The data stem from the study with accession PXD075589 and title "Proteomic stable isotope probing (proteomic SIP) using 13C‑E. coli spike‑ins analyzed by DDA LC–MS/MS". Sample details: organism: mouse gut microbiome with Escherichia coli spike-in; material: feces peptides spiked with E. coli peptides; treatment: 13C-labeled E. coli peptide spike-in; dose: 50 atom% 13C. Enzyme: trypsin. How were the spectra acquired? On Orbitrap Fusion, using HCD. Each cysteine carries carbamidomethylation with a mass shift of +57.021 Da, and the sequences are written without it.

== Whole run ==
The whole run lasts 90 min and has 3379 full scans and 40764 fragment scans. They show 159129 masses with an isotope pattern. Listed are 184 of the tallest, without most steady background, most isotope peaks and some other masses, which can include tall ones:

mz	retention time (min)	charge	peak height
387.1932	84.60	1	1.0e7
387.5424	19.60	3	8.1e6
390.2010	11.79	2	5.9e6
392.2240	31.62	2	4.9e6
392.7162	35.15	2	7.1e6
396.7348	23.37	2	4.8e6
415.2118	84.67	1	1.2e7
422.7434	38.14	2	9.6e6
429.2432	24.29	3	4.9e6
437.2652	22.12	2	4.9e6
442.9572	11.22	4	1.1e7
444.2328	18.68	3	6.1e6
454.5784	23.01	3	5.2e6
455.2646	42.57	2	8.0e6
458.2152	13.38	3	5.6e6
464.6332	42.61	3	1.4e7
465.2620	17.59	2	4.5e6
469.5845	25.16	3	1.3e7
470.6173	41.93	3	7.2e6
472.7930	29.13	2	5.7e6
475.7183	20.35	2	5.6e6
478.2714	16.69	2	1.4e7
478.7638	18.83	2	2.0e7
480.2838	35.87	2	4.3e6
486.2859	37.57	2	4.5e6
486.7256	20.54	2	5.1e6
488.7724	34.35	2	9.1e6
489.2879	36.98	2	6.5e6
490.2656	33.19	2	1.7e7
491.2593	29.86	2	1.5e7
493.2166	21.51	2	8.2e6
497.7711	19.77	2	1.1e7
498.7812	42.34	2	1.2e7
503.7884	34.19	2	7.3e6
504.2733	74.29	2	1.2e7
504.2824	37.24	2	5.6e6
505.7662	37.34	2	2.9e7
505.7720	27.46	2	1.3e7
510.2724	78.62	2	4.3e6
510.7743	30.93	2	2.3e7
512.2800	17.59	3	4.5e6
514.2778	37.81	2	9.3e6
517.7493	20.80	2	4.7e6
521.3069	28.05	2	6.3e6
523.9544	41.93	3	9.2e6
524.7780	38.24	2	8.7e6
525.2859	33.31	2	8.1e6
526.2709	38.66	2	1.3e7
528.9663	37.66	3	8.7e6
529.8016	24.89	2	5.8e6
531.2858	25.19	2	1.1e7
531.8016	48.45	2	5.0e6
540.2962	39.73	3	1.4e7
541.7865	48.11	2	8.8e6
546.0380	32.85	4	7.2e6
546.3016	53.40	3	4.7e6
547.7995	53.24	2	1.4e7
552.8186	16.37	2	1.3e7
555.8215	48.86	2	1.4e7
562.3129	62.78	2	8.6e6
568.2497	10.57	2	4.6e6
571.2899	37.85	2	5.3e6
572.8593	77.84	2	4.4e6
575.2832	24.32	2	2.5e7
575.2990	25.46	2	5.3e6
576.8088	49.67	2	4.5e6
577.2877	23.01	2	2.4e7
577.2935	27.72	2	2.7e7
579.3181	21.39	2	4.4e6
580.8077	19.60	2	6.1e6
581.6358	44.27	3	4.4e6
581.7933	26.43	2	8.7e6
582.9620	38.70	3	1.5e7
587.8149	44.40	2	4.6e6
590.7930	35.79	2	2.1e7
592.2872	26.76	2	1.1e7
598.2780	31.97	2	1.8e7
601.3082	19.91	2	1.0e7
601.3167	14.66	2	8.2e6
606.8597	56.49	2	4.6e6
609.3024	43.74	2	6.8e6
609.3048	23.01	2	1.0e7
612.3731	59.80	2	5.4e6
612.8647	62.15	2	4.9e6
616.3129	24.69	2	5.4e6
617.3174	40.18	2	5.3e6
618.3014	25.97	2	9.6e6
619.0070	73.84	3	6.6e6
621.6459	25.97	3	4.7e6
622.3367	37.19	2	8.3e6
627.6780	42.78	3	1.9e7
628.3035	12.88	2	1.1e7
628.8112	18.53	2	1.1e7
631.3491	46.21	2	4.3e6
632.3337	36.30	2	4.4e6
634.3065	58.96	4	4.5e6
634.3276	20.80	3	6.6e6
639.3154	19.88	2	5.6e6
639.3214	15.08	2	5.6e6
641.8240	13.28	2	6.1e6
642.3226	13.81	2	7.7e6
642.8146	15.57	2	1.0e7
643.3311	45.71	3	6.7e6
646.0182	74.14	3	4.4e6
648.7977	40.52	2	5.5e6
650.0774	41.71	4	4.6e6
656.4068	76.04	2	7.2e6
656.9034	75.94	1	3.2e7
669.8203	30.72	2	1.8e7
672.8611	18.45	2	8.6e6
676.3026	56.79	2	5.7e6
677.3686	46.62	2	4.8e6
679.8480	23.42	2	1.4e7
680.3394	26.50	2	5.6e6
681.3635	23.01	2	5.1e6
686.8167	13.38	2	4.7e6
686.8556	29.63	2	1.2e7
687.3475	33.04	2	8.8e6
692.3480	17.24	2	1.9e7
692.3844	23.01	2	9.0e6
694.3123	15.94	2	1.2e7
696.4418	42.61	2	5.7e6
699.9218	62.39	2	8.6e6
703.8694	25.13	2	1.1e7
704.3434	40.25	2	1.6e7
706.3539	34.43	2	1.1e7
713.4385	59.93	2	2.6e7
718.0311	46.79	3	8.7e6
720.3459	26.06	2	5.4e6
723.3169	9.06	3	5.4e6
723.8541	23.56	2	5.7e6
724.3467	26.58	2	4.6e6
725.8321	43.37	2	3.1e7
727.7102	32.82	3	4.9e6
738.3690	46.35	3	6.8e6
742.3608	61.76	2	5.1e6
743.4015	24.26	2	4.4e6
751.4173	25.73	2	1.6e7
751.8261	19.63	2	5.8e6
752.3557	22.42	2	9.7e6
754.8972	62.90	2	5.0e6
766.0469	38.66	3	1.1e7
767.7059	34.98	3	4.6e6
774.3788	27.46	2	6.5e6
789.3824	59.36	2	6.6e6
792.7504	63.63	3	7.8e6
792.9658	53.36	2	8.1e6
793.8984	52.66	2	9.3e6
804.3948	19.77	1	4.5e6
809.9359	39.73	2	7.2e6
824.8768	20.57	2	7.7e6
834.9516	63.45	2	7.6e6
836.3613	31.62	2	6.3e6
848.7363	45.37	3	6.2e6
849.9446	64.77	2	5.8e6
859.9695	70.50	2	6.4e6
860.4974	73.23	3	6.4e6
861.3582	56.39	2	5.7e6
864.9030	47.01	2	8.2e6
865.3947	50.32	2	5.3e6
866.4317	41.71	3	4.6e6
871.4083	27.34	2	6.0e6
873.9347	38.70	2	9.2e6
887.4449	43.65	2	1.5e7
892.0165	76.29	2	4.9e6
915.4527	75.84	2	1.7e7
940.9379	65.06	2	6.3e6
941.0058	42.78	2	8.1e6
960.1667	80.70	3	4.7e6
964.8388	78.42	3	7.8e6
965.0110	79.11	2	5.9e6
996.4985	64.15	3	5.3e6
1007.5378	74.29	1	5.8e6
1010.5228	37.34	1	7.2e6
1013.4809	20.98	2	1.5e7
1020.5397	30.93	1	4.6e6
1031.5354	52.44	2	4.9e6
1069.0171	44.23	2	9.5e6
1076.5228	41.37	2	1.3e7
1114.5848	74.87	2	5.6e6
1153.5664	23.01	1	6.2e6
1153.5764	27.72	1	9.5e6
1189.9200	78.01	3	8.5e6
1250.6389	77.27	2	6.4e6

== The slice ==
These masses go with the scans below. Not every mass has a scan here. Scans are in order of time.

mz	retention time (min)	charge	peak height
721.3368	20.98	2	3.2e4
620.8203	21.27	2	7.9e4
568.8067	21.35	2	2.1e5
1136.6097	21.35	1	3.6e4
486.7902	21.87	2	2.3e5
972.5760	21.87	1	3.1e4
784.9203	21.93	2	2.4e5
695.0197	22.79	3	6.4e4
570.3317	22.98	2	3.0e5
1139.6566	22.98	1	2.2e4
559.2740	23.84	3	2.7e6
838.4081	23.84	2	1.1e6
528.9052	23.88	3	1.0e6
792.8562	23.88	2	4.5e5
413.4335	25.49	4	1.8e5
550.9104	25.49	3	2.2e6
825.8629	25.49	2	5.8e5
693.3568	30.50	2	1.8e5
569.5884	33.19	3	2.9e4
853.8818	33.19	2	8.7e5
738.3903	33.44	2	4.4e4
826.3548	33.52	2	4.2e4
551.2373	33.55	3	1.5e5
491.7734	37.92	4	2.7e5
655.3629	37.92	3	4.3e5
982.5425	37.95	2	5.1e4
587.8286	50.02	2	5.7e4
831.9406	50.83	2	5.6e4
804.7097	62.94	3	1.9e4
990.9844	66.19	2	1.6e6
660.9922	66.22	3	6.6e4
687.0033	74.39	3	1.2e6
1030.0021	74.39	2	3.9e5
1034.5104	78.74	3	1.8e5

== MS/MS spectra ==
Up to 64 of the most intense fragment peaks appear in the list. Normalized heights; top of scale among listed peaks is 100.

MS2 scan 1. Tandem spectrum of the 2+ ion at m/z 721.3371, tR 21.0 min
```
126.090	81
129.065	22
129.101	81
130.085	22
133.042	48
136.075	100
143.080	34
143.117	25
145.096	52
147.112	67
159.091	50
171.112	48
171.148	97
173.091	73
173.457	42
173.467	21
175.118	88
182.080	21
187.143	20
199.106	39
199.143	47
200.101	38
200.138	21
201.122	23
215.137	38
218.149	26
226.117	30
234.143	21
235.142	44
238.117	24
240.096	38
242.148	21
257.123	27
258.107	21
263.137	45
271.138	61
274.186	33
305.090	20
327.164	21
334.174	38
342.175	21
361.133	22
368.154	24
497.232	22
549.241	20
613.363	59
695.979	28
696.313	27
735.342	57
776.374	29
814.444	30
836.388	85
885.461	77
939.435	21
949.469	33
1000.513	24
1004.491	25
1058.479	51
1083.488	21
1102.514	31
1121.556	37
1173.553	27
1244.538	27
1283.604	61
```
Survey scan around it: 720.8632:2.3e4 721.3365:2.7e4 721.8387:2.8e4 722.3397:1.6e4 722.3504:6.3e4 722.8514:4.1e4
Match: VVCGSYSDLNEAK, probability 99%
Marked peaks:
- y1-H2O, 129.101
- y1-NH3, 130.085
- Imm-C(cam), 133.042
- Imm-Y, 136.075
- y1, 147.112
- a2, 171.148
- b2, 199.143
- y2-H2O, 200.138
- y2-NH3, 201.122
- y2, 218.149
- y7, 776.374
- y8, 939.435
- y10, 1083.488

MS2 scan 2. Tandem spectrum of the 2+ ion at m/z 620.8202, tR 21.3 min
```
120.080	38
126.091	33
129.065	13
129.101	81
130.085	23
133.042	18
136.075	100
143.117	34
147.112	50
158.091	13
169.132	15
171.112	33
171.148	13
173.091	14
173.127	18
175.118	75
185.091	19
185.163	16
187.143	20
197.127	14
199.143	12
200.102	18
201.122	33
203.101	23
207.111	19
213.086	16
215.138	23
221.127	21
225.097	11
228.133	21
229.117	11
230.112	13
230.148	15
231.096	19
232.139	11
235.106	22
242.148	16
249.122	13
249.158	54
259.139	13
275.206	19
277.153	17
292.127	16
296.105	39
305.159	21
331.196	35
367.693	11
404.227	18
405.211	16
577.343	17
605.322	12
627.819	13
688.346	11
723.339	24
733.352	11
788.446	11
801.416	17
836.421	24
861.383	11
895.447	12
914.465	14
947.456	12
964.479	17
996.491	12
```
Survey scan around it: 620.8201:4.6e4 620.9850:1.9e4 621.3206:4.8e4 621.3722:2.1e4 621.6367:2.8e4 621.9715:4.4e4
Match: IYQLYNNGQK, probability 90%
Marked peaks:
- y1-H2O, 129.101
- y1-NH3, 130.085
- Imm-Y, 136.075
- y1, 147.112
- a2, 249.158
- b2, 277.153
- b3, 405.211
- y6, 723.339
- y7, 836.421
- y8-NH3, 947.456
- y8, 964.479

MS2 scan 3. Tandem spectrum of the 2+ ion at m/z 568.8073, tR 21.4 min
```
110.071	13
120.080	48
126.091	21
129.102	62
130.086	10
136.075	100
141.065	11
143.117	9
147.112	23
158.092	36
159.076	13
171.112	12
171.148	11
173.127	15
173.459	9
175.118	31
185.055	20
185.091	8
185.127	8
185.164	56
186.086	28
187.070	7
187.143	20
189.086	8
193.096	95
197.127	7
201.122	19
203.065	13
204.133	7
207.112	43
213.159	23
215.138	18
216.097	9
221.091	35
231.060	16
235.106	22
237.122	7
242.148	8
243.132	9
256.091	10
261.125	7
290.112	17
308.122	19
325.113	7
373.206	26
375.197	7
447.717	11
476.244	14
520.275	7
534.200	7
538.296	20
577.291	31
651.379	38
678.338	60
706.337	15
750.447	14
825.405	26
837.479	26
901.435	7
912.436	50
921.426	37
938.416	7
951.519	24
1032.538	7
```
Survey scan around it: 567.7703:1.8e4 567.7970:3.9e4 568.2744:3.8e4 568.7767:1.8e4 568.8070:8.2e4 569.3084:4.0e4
Match: NANSVIYVTR, probability 99%
Marked peaks:
- Imm-Y, 136.075
- a2, 158.092
- y1, 175.118
- b2, 186.086
- y4, 538.296
- y5, 651.379
- y6, 750.447
- y7, 837.479
- y8, 951.519

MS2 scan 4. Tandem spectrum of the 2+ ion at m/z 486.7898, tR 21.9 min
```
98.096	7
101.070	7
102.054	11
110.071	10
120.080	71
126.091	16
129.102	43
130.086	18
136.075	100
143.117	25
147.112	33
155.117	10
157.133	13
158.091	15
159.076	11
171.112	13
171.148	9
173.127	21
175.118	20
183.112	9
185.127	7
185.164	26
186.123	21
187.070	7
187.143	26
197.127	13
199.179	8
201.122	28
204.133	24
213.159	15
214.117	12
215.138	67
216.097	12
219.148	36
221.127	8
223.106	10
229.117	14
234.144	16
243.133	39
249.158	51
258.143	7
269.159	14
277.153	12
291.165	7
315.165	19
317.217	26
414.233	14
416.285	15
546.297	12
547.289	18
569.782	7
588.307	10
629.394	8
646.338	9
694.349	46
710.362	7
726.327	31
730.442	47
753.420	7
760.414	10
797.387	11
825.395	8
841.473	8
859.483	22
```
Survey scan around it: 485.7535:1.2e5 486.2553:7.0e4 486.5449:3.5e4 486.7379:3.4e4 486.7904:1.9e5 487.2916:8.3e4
Match: IETNVVIGK, probability 99%
Marked peaks:
- Imm-E, 102.054
- y1-H2O, 129.102
- y1-NH3, 130.086
- y1, 147.112
- y2-H2O, 186.123
- y2, 204.133
- a2, 215.138
- b2, 243.133
- int TNV, 315.165
- y3, 317.217
- int TNVV, 414.233
- y4, 416.285
- y6, 629.394
- y7, 730.442
- y8-H2O, 841.473
- y8, 859.483

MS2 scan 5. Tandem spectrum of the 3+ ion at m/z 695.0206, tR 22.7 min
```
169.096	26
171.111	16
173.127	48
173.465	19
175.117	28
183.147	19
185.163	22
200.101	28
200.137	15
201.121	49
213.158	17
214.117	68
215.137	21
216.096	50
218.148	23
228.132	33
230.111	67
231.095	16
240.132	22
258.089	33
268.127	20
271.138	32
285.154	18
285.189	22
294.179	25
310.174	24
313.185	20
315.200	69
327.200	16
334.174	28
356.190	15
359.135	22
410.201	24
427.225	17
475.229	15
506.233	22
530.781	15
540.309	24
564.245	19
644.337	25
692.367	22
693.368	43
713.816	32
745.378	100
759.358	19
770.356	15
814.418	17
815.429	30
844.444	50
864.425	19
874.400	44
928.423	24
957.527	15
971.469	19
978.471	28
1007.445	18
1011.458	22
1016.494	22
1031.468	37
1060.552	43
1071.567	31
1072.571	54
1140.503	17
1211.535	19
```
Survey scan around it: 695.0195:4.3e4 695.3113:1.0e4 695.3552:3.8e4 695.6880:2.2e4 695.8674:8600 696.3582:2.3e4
Match: KVQAAQFVAEHGDQVCPAK, probability 99%
Marked peaks:
- y2-H2O, 200.137
- y2-NH3, 201.121
- y2, 218.148
- int QAA, 271.138
- y3, 315.200
- y4, 475.229
- y9^2+, 506.233
- y8, 874.400
- y9, 1011.458
- b10, 1072.571
- y10, 1140.503
- y11, 1211.535

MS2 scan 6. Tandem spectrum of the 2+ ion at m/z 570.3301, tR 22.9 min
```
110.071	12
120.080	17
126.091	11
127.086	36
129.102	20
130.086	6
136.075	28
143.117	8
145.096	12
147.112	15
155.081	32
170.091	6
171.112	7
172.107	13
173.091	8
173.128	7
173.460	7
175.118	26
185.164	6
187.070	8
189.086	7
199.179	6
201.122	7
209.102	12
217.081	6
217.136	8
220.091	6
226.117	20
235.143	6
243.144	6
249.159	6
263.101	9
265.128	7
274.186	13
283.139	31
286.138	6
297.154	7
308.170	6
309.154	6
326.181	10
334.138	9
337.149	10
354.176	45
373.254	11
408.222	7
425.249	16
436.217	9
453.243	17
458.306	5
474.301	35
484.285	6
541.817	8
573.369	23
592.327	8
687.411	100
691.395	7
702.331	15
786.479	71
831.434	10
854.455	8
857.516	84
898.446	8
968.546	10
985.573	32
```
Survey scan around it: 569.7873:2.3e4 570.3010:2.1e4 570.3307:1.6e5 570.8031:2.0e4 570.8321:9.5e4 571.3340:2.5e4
Match: GPQAVNVEVVK, probability 90%
Marked peaks:
- a2, 127.086
- y1-H2O, 129.102
- y1-NH3, 130.086
- int AV-CO, 143.117
- y1, 147.112
- b2, 155.081
- int AV, 171.112
- b3-H2O, 265.128
- b3, 283.139
- b4-NH3, 337.149
- b4, 354.176
- b5-NH3, 436.217
- b5, 453.243
- y4, 474.301
- y9-H2O^2+, 484.285
- y10^2+, 541.817
- y5, 573.369
- y6, 687.411
- y7, 786.479
- y8, 857.516
- y9-NH3, 968.546
- y9, 985.573

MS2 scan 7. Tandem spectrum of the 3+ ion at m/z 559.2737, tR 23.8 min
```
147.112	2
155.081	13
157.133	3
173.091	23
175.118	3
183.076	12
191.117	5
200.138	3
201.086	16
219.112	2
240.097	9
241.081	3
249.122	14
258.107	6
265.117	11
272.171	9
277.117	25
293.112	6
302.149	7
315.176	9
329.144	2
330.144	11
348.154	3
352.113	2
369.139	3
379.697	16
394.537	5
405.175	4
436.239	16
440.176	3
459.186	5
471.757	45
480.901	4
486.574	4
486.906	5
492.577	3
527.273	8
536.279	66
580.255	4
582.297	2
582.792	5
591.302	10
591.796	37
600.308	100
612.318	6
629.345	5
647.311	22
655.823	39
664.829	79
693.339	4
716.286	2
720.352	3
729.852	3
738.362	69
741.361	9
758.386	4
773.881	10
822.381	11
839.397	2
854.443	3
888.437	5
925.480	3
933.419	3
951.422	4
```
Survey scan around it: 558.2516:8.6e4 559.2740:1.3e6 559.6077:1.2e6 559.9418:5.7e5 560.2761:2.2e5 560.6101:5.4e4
Match: EAFEQEAIESNRPR, probability 99%
Marked peaks:
- a2, 173.091
- y1, 175.118
- b2-H2O, 183.076
- int AF-CO, 191.117
- b2, 201.086
- int AF, 219.112
- int EQ-H2O, 240.097
- int FE-CO, 249.122
- int EQ, 258.107
- y2, 272.171
- int FE, 277.117
- y5^2+, 315.176
- int QEA, 329.144
- b3-H2O, 330.144
- b3, 348.154
- y6^2+, 379.697
- int FEQ, 405.175
- y7^2+, 436.239
- b4-H2O, 459.186
- y8^2+, 471.757
- y12^3+, 492.577
- y9-H2O^2+, 527.273
- y9^2+, 536.279
- y10-H2O^2+, 591.302
- y10-NH3^2+, 591.796
- y10^2+, 600.308
- y5-NH3, 612.318
- y5, 629.345
- y11-H2O^2+, 655.823
- y11^2+, 664.829
- b6-H2O, 716.286
- y12-NH3^2+, 729.852
- y12^2+, 738.362
- y6-NH3, 741.361
- y6, 758.386
- y13^2+, 773.881
- y7-NH3, 854.443
- y8-NH3, 925.480

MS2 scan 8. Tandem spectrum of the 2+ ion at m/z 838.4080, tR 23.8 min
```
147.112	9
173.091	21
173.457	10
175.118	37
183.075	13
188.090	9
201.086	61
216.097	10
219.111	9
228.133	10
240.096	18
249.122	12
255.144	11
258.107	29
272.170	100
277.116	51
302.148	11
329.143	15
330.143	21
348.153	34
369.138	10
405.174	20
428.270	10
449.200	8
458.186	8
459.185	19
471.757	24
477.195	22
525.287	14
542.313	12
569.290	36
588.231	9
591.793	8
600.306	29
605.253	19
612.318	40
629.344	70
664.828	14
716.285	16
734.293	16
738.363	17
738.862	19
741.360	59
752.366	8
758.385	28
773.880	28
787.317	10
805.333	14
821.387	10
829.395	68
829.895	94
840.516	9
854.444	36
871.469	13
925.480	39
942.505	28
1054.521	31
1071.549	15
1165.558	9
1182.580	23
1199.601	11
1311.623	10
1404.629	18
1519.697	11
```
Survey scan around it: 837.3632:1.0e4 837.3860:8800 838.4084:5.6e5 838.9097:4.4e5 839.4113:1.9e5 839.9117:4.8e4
Same neutral mass as scan 7, in a different charge state and at about the same time. Recurring here: scan 7's y2, y5, y6, y8^2+, y10^2+, y11^2+, y12^2+ and y13^2+.
Match: EAFEQEAIESNRPR, probability 99%
Marked peaks:
- a2, 173.091
- y1, 175.118
- b2-H2O, 183.075
- b2, 201.086
- int AF, 219.111
- int EQ-H2O, 240.096
- int FE-CO, 249.122
- y2-NH3, 255.144
- int EQ, 258.107
- y2, 272.170
- int FE, 277.116
- int QEA, 329.143
- b3-H2O, 330.143
- b3, 348.153
- int FEQ, 405.174
- y3, 428.270
- a4, 449.200
- int EQEA, 458.186
- b4-H2O, 459.185
- y8^2+, 471.757
- b4, 477.195
- y4-NH3, 525.287
- y4, 542.313
- b5-NH3, 588.231
- y10-NH3^2+, 591.793
- y10^2+, 600.306
- b5, 605.253
- y5-NH3, 612.318
- y5, 629.344
- y11^2+, 664.828
- b6-H2O, 716.285
- b6, 734.293
- y12^2+, 738.363
- y12^2+ isotope, 738.862
- y6-NH3, 741.360
- y6, 758.385
- y13^2+, 773.880
- b7-H2O, 787.317
- b7, 805.333
- prec-H2O^2+, 829.395
- prec-NH3^2+, 829.895
- y7-NH3, 854.444
- y7, 871.469
- y8-NH3, 925.480
- y8, 942.505
- y9-NH3, 1054.521
- y9, 1071.549
- y10-NH3, 1182.580
- y10, 1199.601
- y11-NH3, 1311.623
- b12, 1404.629

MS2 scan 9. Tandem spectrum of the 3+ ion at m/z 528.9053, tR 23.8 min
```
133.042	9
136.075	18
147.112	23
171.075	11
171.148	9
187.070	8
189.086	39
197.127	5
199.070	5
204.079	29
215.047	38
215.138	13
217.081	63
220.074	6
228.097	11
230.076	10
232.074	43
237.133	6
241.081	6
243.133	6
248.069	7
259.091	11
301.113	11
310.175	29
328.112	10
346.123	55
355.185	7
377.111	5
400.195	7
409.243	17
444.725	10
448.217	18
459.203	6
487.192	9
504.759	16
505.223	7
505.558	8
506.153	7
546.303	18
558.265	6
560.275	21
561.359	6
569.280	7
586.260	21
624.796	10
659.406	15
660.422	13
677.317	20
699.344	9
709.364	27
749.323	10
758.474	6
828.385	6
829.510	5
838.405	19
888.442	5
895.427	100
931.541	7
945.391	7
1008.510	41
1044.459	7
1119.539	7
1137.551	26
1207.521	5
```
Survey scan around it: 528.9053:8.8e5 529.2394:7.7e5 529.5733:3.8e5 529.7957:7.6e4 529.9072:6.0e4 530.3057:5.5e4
Match: ACSEELGEYHVYK, probability 99%
Marked peaks:
- Imm-C(cam), 133.042
- Imm-Y, 136.075
- y1, 147.112
- int GE, 187.070
- int SE-CO, 189.086
- int SE-H2O, 199.070
- a2, 204.079
- int EL-CO, 215.138
- int SE, 217.081
- int CS-CO, 220.074
- b2, 232.074
- int HV, 237.133
- int EE-H2O, 241.081
- int EL, 243.133
- int CS, 248.069
- int EE, 259.091
- y2, 310.175
- int SEE-H2O, 328.112
- int SEE, 346.123
- y5^2+, 355.185
- int CSE, 377.111
- int YHV, 400.195
- y3, 409.243
- y7^2+, 448.217
- int SEEL, 459.203
- int GEYH, 487.192
- y8^2+, 504.759
- y12^3+, 505.223
- y12^3+ isotope, 505.558
- int CSEE, 506.153
- y4, 546.303
- y9-H2O^2+, 560.275
- y9^2+, 569.280
- y10-H2O^2+, 624.796
- y11^2+, 677.317
- y5, 709.364
- y6, 838.405
- y7, 895.427
- y8, 1008.510
- y9-H2O, 1119.539
- y9, 1137.551

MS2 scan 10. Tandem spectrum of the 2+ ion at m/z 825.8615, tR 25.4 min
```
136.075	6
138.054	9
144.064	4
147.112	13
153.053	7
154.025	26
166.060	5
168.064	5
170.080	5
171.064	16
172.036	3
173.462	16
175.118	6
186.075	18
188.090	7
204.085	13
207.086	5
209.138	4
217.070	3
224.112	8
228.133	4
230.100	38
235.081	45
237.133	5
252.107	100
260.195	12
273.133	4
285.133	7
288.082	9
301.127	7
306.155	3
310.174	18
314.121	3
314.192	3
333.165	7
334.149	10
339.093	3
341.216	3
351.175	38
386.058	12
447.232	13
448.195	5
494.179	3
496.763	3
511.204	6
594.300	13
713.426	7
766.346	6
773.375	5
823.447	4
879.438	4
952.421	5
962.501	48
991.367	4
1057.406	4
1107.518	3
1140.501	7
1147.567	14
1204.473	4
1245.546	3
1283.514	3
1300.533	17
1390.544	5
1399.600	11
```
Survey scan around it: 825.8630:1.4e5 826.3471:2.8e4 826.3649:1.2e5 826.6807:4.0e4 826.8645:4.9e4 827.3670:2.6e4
Match: NHVCSTWGDFHYK, probability 99%
Marked peaks:
- Imm-Y, 136.075
- y1, 147.112
- int HV-CO, 209.138
- a2, 224.112
- b2-NH3, 235.081
- int HV, 237.133
- b2, 252.107
- int HY-CO, 273.133
- int FH, 285.133
- int HY, 301.127
- y2, 310.174
- b3-H2O, 333.165
- b3-NH3, 334.149
- b3, 351.175
- y3, 447.232
- int FHY, 448.195
- b4-NH3, 494.179
- b4, 511.204
- y4, 594.300
- y6, 766.346
- y7, 952.421
- b9, 1057.406
- y9, 1140.501
- b10, 1204.473
- y10-NH3, 1283.514
- y10, 1300.533
- y11, 1399.600

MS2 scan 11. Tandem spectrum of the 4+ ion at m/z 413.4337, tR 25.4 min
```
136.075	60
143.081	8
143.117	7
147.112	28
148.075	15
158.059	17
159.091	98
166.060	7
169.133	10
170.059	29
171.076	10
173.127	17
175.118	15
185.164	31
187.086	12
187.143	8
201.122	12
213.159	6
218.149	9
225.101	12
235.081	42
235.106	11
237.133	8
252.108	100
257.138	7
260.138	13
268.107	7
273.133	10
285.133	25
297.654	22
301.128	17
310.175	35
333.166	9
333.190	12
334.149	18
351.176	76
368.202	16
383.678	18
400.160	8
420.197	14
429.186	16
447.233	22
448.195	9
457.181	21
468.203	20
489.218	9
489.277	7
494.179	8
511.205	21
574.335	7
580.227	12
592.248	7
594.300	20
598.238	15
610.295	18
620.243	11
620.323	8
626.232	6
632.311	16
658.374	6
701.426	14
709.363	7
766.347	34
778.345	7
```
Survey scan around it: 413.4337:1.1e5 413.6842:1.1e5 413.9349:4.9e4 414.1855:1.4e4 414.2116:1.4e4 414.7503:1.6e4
Same neutral mass as scan 10, in a different charge state and at about the same time. Shared peaks include that scan's b2, b3, b4, y1, y2, y3, y4 and y6.
Match: NHVCSTWGDFHYK, probability 99%
Marked peaks:
- Imm-Y, 136.075
- y1, 147.112
- Imm-W, 159.091
- b2-NH3, 235.081
- int HV, 237.133
- b2, 252.108
- int FH-CO, 257.138
- int HY-CO, 273.133
- int FH, 285.133
- y4^2+, 297.654
- int HY, 301.128
- y2, 310.175
- b3-H2O, 333.166
- b3-NH3, 334.149
- b3, 351.176
- y6^2+, 383.678
- int DFH, 400.160
- y3, 447.233
- int FHY, 448.195
- int GDFH, 457.181
- y7-NH3^2+, 468.203
- b4-NH3, 494.179
- b4, 511.205
- b5-H2O, 580.227
- y4, 594.300
- b5, 598.238
- y6, 766.347

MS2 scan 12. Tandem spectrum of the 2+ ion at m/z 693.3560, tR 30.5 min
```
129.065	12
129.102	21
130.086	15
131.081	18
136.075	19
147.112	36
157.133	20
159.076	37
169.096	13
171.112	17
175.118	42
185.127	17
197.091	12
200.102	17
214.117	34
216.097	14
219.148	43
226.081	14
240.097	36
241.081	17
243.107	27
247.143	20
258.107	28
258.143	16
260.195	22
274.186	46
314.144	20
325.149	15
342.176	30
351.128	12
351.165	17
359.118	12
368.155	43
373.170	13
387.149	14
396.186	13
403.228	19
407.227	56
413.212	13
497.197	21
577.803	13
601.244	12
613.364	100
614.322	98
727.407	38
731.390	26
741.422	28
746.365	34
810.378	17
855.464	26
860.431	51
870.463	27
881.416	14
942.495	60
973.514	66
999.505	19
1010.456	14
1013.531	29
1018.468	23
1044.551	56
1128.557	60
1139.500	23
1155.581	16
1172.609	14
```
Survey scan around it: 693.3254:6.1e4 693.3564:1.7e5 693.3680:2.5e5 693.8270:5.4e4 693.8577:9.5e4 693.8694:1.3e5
Match: SAVDASQLPNVER, probability 99%
Marked peaks:
- a2, 131.081
- b2, 159.076
- y1, 175.118
- b3, 258.143
- b4, 373.170
- y3, 403.228
- y5, 614.322
- y6, 727.407
- y7, 855.464
- y8, 942.495
- y9, 1013.531
- y10, 1128.557

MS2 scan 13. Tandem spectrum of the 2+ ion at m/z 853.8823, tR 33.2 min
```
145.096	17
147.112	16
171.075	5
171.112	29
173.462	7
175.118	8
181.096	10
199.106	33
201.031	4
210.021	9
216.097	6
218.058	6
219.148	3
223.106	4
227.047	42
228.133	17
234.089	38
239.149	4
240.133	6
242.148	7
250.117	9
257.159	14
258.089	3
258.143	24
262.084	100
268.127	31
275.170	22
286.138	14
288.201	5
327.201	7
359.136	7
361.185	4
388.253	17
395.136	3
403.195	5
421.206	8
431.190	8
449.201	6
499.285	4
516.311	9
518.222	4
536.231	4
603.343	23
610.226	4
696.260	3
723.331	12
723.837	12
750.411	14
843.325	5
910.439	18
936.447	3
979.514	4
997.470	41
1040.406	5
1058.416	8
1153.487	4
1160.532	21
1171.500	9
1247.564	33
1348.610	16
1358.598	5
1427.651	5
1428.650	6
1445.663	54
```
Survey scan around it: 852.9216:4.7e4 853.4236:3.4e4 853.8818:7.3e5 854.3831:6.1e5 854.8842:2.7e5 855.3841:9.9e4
Match: TCPTSYSCFSQIQK, probability 99%
Marked peaks:
- y1, 147.112
- int PT-CO, 171.112
- int PT-H2O, 181.096
- int PT, 199.106
- int SQ, 216.097
- a2, 234.089
- int QI, 242.148
- y2-H2O, 257.159
- int CP, 258.089
- y2-NH3, 258.143
- b2, 262.084
- int PTS-H2O, 268.127
- y2, 275.170
- int PTS, 286.138
- b3, 359.136
- y3, 388.253
- int SCF, 395.136
- int PTSY, 449.201
- y4-NH3, 499.285
- y4, 516.311
- int PTSYS, 536.231
- y5, 603.343
- int PTSYSC, 696.260
- y12^2+, 723.331
- y12^2+ isotope, 723.837
- y6, 750.411
- y7, 910.439
- y8, 997.470
- y9, 1160.532
- y10, 1247.564
- y11, 1348.610
- y12-H2O, 1427.651
- y12-H2O isotope, 1428.650
- y12, 1445.663

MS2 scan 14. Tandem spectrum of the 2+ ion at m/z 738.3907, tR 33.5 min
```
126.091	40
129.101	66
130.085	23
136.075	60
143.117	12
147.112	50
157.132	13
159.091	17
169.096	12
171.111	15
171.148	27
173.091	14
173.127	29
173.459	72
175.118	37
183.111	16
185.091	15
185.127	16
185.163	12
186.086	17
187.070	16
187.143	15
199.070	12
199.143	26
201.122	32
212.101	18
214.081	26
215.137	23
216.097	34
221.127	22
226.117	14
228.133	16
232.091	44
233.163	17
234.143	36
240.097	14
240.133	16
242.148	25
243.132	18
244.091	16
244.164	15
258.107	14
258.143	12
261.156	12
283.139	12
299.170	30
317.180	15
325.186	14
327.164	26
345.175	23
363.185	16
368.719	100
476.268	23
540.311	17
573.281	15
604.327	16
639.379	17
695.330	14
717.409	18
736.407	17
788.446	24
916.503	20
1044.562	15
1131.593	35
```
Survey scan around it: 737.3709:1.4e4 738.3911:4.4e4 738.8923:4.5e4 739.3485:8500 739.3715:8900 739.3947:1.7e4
Match: SGSISQQALQLESK, probability 99%
Marked peaks:
- y1-H2O, 129.101
- y1-NH3, 130.085
- y1, 147.112
- b3-H2O, 214.081
- b3, 232.091
- y2, 234.143
- int GSI-H2O, 240.133
- int GSI, 258.143
- a4, 317.180
- b4-H2O, 327.164
- b4, 345.175
- y3, 363.185
- y4, 476.268
- y5, 604.327
- y6, 717.409
- y7, 788.446
- y8, 916.503
- y9, 1044.562
- y10, 1131.593

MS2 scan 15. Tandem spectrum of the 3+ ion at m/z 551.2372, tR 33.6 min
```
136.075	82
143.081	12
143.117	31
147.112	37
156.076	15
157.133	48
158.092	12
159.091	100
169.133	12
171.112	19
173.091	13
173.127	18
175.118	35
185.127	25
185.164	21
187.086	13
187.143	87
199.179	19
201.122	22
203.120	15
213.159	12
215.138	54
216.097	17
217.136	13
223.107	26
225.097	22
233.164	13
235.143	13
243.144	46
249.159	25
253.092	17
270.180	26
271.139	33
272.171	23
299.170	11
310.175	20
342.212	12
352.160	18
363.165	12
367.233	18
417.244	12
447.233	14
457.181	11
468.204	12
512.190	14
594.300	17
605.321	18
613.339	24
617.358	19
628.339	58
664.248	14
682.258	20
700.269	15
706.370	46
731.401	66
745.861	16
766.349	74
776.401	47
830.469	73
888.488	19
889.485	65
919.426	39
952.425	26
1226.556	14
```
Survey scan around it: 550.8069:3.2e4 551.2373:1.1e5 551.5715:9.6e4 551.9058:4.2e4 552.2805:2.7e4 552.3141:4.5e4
Against scan 10, this peptide measures about 0.98 Da heavier. Shared peaks include scan 10's y1, y2, y3, y4, y6 and y7. Moved by the same mass: scan 10's b2 to 253.092, b3 to 352.160, b4 to 512.190.
Match: N[Deamidated]HVCSTWGDFHYK, probability 98%
Marked peaks:
- Imm-Y, 136.075
- y1, 147.112
- Imm-W, 159.091
- a2, 225.097
- b2, 253.092
- y2, 310.175
- b3, 352.160
- y3, 447.233
- int GDFH, 457.181
- y7-NH3^2+, 468.204
- b4, 512.190
- y4, 594.300
- b6-H2O, 682.258
- b6, 700.269
- y6, 766.349
- y7, 952.425

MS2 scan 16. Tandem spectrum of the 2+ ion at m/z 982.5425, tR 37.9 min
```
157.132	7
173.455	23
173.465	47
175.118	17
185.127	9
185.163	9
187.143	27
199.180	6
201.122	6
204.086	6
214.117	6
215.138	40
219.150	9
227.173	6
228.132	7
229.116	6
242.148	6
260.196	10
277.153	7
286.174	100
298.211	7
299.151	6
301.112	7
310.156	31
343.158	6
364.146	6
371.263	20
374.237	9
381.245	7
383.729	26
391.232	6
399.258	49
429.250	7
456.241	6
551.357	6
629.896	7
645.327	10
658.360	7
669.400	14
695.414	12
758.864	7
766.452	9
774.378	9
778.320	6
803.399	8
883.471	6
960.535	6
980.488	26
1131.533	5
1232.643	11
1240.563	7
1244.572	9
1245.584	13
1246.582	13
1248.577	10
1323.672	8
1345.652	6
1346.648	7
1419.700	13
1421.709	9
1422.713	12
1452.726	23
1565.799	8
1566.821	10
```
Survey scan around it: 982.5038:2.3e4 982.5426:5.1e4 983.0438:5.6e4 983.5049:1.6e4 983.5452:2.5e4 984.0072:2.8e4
Match: TIAIIGYGSQGHAHALNLK, probability 99%
Marked peaks:
- a2, 187.143
- b2, 215.138
- y2, 260.196
- b3, 286.174
- int IAI, 298.211
- a4, 371.263
- y3, 374.237
- b4-H2O, 381.245
- b4, 399.258
- b6-H2O, 551.357
- y6, 695.414
- y7, 766.452
- y9, 960.535
- y12, 1232.643
- y14, 1452.726
- y15, 1565.799

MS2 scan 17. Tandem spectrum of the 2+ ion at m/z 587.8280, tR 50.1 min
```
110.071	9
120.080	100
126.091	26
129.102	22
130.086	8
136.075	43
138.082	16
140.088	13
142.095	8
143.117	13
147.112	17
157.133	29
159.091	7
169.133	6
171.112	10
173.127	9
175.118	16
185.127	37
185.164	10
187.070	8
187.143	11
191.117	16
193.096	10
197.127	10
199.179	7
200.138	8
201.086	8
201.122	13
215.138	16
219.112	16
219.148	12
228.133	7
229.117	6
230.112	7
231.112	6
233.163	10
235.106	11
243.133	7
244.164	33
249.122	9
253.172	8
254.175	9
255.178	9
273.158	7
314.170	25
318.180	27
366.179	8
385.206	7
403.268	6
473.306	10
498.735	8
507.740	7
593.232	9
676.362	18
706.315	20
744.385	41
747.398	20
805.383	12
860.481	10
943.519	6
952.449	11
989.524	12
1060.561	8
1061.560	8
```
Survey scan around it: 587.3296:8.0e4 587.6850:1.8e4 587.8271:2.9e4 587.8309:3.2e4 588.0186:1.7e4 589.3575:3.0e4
Match: IAELAGFEVPK picked at isotope +1, probability 90%
Marked peaks:
- Imm-F, 120.080
- y1-H2O, 129.102
- y1-NH3, 130.086
- y1, 147.112
- a2, 157.133
- b2, 185.127
- y2, 244.164
- b3, 314.170
- int AELA, 385.206
- y6, 676.362
- y7, 747.398
- y8, 860.481
- y9, 989.524
- y10, 1060.561
- y10 isotope, 1061.560

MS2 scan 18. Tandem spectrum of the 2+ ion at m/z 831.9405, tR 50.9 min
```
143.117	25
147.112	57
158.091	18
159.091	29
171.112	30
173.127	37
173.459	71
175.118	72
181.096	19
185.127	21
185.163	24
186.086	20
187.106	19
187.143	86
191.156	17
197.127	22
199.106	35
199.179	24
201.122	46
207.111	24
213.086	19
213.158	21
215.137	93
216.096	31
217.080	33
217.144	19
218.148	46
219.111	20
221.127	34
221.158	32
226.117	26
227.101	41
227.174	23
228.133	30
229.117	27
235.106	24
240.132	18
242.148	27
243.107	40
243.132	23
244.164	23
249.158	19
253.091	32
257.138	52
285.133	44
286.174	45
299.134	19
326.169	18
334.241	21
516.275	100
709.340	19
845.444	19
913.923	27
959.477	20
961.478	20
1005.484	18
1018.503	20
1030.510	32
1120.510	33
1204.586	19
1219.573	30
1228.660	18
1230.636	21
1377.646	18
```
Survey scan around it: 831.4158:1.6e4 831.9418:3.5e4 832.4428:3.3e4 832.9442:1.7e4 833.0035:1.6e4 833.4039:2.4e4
Match: TIAFSITDGQLPSNAK, probability 85%
Marked peaks:
- y1, 147.112
- a2, 187.143
- b2-H2O, 197.127
- y2-NH3, 201.122
- b2, 215.137
- y2, 218.148
- b3, 286.174
- int PSN, 299.134
- y5, 516.275
- y10, 1030.510
- y12, 1230.636

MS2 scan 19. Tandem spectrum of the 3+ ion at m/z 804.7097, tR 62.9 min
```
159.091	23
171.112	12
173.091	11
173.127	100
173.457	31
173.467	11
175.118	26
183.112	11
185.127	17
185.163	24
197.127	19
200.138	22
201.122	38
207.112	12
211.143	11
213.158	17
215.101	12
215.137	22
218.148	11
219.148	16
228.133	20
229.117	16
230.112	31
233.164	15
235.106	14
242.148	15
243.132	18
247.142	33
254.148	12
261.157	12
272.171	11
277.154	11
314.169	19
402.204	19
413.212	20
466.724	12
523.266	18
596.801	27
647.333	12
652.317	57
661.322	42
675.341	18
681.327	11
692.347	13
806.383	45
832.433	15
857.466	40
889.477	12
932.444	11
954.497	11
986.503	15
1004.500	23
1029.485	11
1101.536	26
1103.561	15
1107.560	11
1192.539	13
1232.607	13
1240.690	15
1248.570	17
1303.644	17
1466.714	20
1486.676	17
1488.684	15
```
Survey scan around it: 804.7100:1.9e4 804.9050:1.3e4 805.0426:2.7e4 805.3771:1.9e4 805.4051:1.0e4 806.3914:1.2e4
Match: TVEDEEGSVYAEVDTIYVHEK, probability 90%
Marked peaks:
- a2, 173.127
- b2-H2O, 183.112
- b2, 201.122
- y3^2+, 207.112
- y3, 413.212
- y5, 675.341
- y7, 889.477
- y8, 1004.500
- y9, 1103.561
- y10, 1232.607
- y11, 1303.644
- y12, 1466.714

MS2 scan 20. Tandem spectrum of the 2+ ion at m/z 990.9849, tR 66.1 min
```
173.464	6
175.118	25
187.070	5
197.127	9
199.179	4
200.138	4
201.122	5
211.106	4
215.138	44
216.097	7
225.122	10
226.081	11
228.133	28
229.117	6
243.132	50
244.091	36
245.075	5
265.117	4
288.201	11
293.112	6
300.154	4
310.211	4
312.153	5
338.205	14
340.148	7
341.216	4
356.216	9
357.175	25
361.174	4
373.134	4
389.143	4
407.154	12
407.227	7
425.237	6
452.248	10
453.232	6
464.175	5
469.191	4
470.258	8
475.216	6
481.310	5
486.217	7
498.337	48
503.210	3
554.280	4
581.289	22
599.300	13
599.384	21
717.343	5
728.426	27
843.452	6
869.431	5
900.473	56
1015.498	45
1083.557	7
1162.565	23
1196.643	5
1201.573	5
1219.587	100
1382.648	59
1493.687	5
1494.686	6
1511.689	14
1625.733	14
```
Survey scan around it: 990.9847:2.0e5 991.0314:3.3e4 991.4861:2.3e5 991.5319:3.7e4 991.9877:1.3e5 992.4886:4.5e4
Match: ELLNEYGFDGDETPIIR, probability 99%
Marked peaks:
- y1, 175.118
- int LN-CO, 200.138
- a2, 215.138
- int NE-CO, 216.097
- b2-H2O, 225.122
- int NE-H2O, 226.081
- int LN, 228.133
- b2, 243.132
- int NE, 244.091
- int DE, 245.075
- int EY-CO, 265.117
- y2, 288.201
- int EY, 293.112
- b3-H2O, 338.205
- int LLN, 341.216
- b3, 356.216
- int LNE, 357.175
- int NEY-H2O, 389.143
- int NEY, 407.154
- b4-H2O, 452.248
- b4-NH3, 453.232
- int NEYG, 464.175
- b4, 470.258
- y4-NH3, 481.310
- y4, 498.337
- b5-H2O, 581.289
- b5, 599.300
- y5, 599.384
- y6, 728.426
- y7, 843.452
- y8, 900.473
- y9, 1015.498
- y10, 1162.565
- y11-H2O, 1201.573
- y11, 1219.587
- y12, 1382.648
- y13-H2O, 1493.687
- y13-H2O isotope, 1494.686
- y13, 1511.689
- y14, 1625.733

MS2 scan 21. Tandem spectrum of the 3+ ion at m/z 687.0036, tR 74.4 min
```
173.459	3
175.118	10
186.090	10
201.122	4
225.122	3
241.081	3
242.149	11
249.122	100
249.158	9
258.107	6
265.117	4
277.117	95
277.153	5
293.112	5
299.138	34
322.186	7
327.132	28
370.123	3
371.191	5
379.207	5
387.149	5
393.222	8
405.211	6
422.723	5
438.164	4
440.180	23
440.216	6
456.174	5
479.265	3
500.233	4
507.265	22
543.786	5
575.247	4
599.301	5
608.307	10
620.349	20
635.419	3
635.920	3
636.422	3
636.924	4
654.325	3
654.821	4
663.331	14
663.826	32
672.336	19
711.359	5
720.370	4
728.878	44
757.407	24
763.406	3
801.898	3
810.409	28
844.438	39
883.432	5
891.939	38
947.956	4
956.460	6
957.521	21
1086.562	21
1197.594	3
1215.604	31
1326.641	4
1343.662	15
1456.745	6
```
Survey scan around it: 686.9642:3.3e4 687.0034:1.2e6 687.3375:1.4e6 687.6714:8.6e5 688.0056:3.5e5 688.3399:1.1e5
Match: FEYYLQEELSHLNAFR, probability 99%
Marked peaks:
- y1, 175.118
- int LS, 201.122
- int LQ, 242.149
- a2, 249.122
- int YL-CO, 249.158
- int QE, 258.107
- int EY-CO, 265.117
- b2, 277.117
- int YL, 277.153
- int EY, 293.112
- int YY-CO, 299.138
- y2, 322.186
- int YY, 327.132
- int LQE, 371.191
- y6^2+, 379.207
- int QEE, 387.149
- y3, 393.222
- int YLQ, 405.211
- y7^2+, 422.723
- int EYY-H2O, 438.164
- b3, 440.180
- int YYL, 440.216
- int EYY, 456.174
- y8^2+, 479.265
- int LQEE, 500.233
- y4, 507.265
- y9^2+, 543.786
- y10-H2O^2+, 599.301
- y10^2+, 608.307
- y5, 620.349
- y11-H2O^2+, 663.331
- y11-NH3^2+, 663.826
- y11^2+, 672.336
- y12-NH3^2+, 720.370
- y12^2+, 728.878
- y6, 757.407
- y13-NH3^2+, 801.898
- y13^2+, 810.409
- y7, 844.438
- y14-NH3^2+, 883.432
- y14^2+, 891.939
- y15-NH3^2+, 947.956
- y15^2+, 956.460
- y8, 957.521
- y9, 1086.562
- y10-H2O, 1197.594
- y10, 1215.604
- y11-NH3, 1326.641
- y11, 1343.662
- y12, 1456.745

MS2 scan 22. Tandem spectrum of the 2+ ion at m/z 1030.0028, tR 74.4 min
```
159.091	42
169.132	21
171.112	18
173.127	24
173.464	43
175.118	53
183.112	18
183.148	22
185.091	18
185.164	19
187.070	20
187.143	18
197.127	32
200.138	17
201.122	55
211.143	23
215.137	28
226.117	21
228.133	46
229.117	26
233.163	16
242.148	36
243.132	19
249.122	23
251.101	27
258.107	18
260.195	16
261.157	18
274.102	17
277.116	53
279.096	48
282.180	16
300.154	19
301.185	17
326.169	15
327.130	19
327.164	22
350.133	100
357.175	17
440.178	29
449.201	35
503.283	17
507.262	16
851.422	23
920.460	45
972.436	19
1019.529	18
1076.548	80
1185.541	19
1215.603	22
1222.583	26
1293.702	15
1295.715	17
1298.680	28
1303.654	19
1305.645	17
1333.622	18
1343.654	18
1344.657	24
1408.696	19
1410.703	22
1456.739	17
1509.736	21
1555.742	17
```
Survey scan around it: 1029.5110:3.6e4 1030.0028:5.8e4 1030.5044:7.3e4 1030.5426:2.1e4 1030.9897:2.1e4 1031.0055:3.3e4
The same neutral mass as scan 21, in a different charge state and at about the same time. Recurring here: that scan's b2, b3, y1, y4, y10, y11 and y12.
Match: FEYYLQEELSHLNAFR, probability 90%
Marked peaks:
- y1, 175.118
- a2, 249.122
- b2, 277.116
- b3, 440.178
- y4, 507.262
- y10, 1215.603
- y11, 1343.654
- y11 isotope, 1344.657
- y12, 1456.739

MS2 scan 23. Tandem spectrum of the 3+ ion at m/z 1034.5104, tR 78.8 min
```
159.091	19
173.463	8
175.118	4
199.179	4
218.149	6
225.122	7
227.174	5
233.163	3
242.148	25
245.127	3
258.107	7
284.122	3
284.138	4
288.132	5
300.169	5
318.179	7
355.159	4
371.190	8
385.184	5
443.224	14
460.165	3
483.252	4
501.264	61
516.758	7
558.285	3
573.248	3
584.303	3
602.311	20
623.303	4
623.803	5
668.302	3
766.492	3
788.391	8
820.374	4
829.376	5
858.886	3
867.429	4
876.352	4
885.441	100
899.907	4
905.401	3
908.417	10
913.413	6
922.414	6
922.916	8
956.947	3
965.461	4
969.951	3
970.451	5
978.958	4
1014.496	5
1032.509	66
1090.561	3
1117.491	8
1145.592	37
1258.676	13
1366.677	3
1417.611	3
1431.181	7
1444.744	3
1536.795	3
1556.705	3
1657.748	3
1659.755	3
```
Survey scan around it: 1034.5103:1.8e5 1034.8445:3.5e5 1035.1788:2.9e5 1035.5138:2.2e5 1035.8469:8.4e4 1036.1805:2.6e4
Match: IQESDMYLHPDLNTWLIFPWTPGEAK, probability 99%
Marked peaks:
- Imm-W, 159.091
- int LI-CO, 199.179
- y2, 218.149
- b2-NH3, 225.122
- int LI, 227.174
- b2, 242.148
- int FP, 245.127
- int QE, 258.107
- int PGE, 284.122
- int PW, 284.138
- int TW, 288.132
- int WL, 300.169
- int PGEA, 355.159
- b3, 371.190
- int PWT, 385.184
- y8^2+, 443.224
- int QESD, 460.165
- y5-H2O, 483.252
- y5, 501.264
- y9^2+, 516.758
- b5, 573.248
- y6-H2O, 584.303
- y6, 602.311
- int PWTPGE, 668.302
- y7, 788.391
- b14-H2O^2+, 820.374
- b14^2+, 829.376
- y8-H2O, 867.429
- y8, 885.441
- b15-H2O^2+, 913.413
- b15^2+, 922.414
- b15^2+ isotope, 922.916
- b16-H2O^2+, 969.951
- b16-NH3^2+, 970.451
- b16^2+, 978.958
- y9-H2O, 1014.496
- y9, 1032.509
- b9, 1117.491
- y10, 1145.592
- y11, 1258.676
- y12, 1444.744
- b13, 1556.705
- b14, 1657.748

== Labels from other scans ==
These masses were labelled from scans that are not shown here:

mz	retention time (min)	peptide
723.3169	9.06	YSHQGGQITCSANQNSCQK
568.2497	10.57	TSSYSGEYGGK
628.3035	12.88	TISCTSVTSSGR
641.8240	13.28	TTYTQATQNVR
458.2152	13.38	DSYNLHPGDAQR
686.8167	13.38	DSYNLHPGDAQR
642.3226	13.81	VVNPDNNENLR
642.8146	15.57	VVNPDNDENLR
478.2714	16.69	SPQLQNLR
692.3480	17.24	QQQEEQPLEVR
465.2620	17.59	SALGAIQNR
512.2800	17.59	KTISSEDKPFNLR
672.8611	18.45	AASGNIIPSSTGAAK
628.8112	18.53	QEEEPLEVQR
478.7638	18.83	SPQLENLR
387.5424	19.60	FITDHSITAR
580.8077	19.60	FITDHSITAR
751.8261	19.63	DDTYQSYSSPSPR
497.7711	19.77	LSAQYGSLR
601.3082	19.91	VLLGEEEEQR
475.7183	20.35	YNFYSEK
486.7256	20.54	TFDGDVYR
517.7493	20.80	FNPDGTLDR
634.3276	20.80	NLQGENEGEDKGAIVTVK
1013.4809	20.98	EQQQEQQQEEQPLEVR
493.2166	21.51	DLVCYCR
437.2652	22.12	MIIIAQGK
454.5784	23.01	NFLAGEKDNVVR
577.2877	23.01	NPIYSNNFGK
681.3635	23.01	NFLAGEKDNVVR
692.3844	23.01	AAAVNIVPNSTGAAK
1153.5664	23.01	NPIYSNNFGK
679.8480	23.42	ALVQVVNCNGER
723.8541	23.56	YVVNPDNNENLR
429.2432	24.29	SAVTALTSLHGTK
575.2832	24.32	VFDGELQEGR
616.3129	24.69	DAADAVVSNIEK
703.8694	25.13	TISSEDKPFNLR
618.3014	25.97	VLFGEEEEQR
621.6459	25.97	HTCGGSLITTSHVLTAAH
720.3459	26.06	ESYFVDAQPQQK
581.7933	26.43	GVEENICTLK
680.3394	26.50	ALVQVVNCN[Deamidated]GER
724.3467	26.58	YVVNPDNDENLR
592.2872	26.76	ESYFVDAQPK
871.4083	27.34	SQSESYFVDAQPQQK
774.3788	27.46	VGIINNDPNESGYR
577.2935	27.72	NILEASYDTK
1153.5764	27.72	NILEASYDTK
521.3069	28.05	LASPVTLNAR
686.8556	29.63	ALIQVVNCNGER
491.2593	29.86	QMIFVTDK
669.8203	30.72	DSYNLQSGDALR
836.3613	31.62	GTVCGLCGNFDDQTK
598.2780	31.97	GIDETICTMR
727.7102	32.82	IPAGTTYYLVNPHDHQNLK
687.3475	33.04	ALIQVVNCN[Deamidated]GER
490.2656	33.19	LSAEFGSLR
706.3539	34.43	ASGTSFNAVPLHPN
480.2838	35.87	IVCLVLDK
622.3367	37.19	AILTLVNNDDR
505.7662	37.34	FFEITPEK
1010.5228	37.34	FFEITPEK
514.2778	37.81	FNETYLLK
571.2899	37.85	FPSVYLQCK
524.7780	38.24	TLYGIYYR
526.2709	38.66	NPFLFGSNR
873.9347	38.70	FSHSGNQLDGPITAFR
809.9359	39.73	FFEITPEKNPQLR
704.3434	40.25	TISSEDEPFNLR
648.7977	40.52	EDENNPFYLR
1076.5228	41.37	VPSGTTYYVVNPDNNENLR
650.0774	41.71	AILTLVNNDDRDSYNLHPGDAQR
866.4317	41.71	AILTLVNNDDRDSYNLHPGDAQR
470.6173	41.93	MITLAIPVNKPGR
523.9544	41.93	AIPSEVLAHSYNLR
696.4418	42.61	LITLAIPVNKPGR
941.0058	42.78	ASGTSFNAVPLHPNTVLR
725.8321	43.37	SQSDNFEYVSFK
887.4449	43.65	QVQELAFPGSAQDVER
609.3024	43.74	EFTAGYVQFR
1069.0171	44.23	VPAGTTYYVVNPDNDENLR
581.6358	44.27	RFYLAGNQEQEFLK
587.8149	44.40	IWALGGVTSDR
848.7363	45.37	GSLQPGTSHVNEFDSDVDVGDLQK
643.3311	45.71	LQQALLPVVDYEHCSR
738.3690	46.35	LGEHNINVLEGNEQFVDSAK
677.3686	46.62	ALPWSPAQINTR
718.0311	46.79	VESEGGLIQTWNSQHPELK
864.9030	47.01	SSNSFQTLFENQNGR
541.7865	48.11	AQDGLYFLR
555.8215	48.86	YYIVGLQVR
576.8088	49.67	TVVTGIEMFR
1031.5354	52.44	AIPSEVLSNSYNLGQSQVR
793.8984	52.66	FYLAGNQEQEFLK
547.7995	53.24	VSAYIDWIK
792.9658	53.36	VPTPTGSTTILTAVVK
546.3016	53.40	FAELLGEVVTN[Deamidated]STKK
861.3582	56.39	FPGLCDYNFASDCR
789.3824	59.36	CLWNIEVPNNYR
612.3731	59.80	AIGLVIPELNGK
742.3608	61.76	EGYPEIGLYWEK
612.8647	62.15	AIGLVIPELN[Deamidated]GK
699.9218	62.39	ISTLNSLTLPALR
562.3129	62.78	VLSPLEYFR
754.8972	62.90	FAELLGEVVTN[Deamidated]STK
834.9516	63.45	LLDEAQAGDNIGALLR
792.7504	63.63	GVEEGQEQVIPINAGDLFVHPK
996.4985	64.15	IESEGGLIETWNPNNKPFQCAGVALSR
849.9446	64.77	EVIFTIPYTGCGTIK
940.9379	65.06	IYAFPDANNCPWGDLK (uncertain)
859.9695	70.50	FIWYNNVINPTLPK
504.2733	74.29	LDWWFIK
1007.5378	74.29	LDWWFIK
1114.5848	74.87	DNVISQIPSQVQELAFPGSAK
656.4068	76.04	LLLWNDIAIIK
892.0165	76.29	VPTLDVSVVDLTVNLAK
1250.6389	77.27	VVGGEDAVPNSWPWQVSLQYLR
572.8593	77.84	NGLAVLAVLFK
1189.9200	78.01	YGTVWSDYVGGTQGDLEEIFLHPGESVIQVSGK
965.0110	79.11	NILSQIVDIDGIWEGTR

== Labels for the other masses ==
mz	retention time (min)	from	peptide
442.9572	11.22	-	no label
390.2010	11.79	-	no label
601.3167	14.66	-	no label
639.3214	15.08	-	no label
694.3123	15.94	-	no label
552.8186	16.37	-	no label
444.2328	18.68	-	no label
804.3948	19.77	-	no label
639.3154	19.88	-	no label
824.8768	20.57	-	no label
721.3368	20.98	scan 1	VVCGSYSDLNEAK
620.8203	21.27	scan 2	IYQLYNNGQK
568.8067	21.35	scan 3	NANSVIYVTR
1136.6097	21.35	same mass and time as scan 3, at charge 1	NANSVIYVTR
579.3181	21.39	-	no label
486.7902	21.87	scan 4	IETNVVIGK
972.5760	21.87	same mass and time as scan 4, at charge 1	IETNVVIGK
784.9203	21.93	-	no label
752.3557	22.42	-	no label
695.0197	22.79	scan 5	KVQAAQFVAEHGDQVCPAK
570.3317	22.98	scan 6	GPQAVNVEVVK
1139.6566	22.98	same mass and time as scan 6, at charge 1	GPQAVNVEVVK
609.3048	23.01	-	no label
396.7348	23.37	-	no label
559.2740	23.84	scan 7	EAFEQEAIESNRPR
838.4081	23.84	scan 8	EAFEQEAIESNRPR
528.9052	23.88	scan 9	ACSEELGEYHVYK
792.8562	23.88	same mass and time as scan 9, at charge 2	ACSEELGEYHVYK
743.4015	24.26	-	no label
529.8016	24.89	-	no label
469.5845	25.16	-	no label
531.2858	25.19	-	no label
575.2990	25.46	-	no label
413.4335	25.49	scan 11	NHVCSTWGDFHYK
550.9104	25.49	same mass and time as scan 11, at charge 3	NHVCSTWGDFHYK
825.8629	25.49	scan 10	NHVCSTWGDFHYK
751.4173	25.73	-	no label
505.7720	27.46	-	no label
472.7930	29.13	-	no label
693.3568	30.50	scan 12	SAVDASQLPNVER
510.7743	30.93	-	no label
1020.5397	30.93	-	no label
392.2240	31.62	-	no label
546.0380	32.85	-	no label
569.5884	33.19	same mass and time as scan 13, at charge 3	TCPTSYSCFSQIQK
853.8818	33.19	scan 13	TCPTSYSCFSQIQK
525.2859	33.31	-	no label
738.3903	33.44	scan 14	SGSISQQALQLESK
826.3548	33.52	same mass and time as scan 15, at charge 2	N[Deamidated]HVCSTWGDFHYK
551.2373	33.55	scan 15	N[Deamidated]HVCSTWGDFHYK
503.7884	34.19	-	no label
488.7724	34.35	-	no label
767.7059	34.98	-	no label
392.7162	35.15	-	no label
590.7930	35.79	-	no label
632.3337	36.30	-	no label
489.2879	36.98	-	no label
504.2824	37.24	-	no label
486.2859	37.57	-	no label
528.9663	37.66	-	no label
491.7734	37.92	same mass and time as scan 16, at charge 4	TIAIIGYGSQGHAHALNLK
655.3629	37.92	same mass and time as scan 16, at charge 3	TIAIIGYGSQGHAHALNLK
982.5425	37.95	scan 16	TIAIIGYGSQGHAHALNLK
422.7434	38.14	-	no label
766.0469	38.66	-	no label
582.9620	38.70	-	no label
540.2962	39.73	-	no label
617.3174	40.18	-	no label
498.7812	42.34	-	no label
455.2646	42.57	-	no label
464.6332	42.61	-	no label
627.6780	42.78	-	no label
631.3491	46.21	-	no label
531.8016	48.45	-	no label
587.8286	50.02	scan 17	IAELAGFEVPK picked at isotope +1
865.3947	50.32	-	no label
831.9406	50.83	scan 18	TIAFSITDGQLPSNAK
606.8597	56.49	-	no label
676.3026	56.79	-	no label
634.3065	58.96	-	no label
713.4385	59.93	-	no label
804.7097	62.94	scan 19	TVEDEEGSVYAEVDTIYVHEK
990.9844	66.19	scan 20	ELLNEYGFDGDETPIIR
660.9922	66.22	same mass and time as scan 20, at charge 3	ELLNEYGFDGDETPIIR
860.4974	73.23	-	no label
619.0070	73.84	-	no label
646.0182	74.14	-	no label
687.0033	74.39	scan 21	FEYYLQEELSHLNAFR
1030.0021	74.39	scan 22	FEYYLQEELSHLNAFR
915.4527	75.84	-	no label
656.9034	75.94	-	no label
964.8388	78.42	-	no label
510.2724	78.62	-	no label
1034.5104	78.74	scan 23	IQESDMYLHPDLNTWLIFPWTPGEAK
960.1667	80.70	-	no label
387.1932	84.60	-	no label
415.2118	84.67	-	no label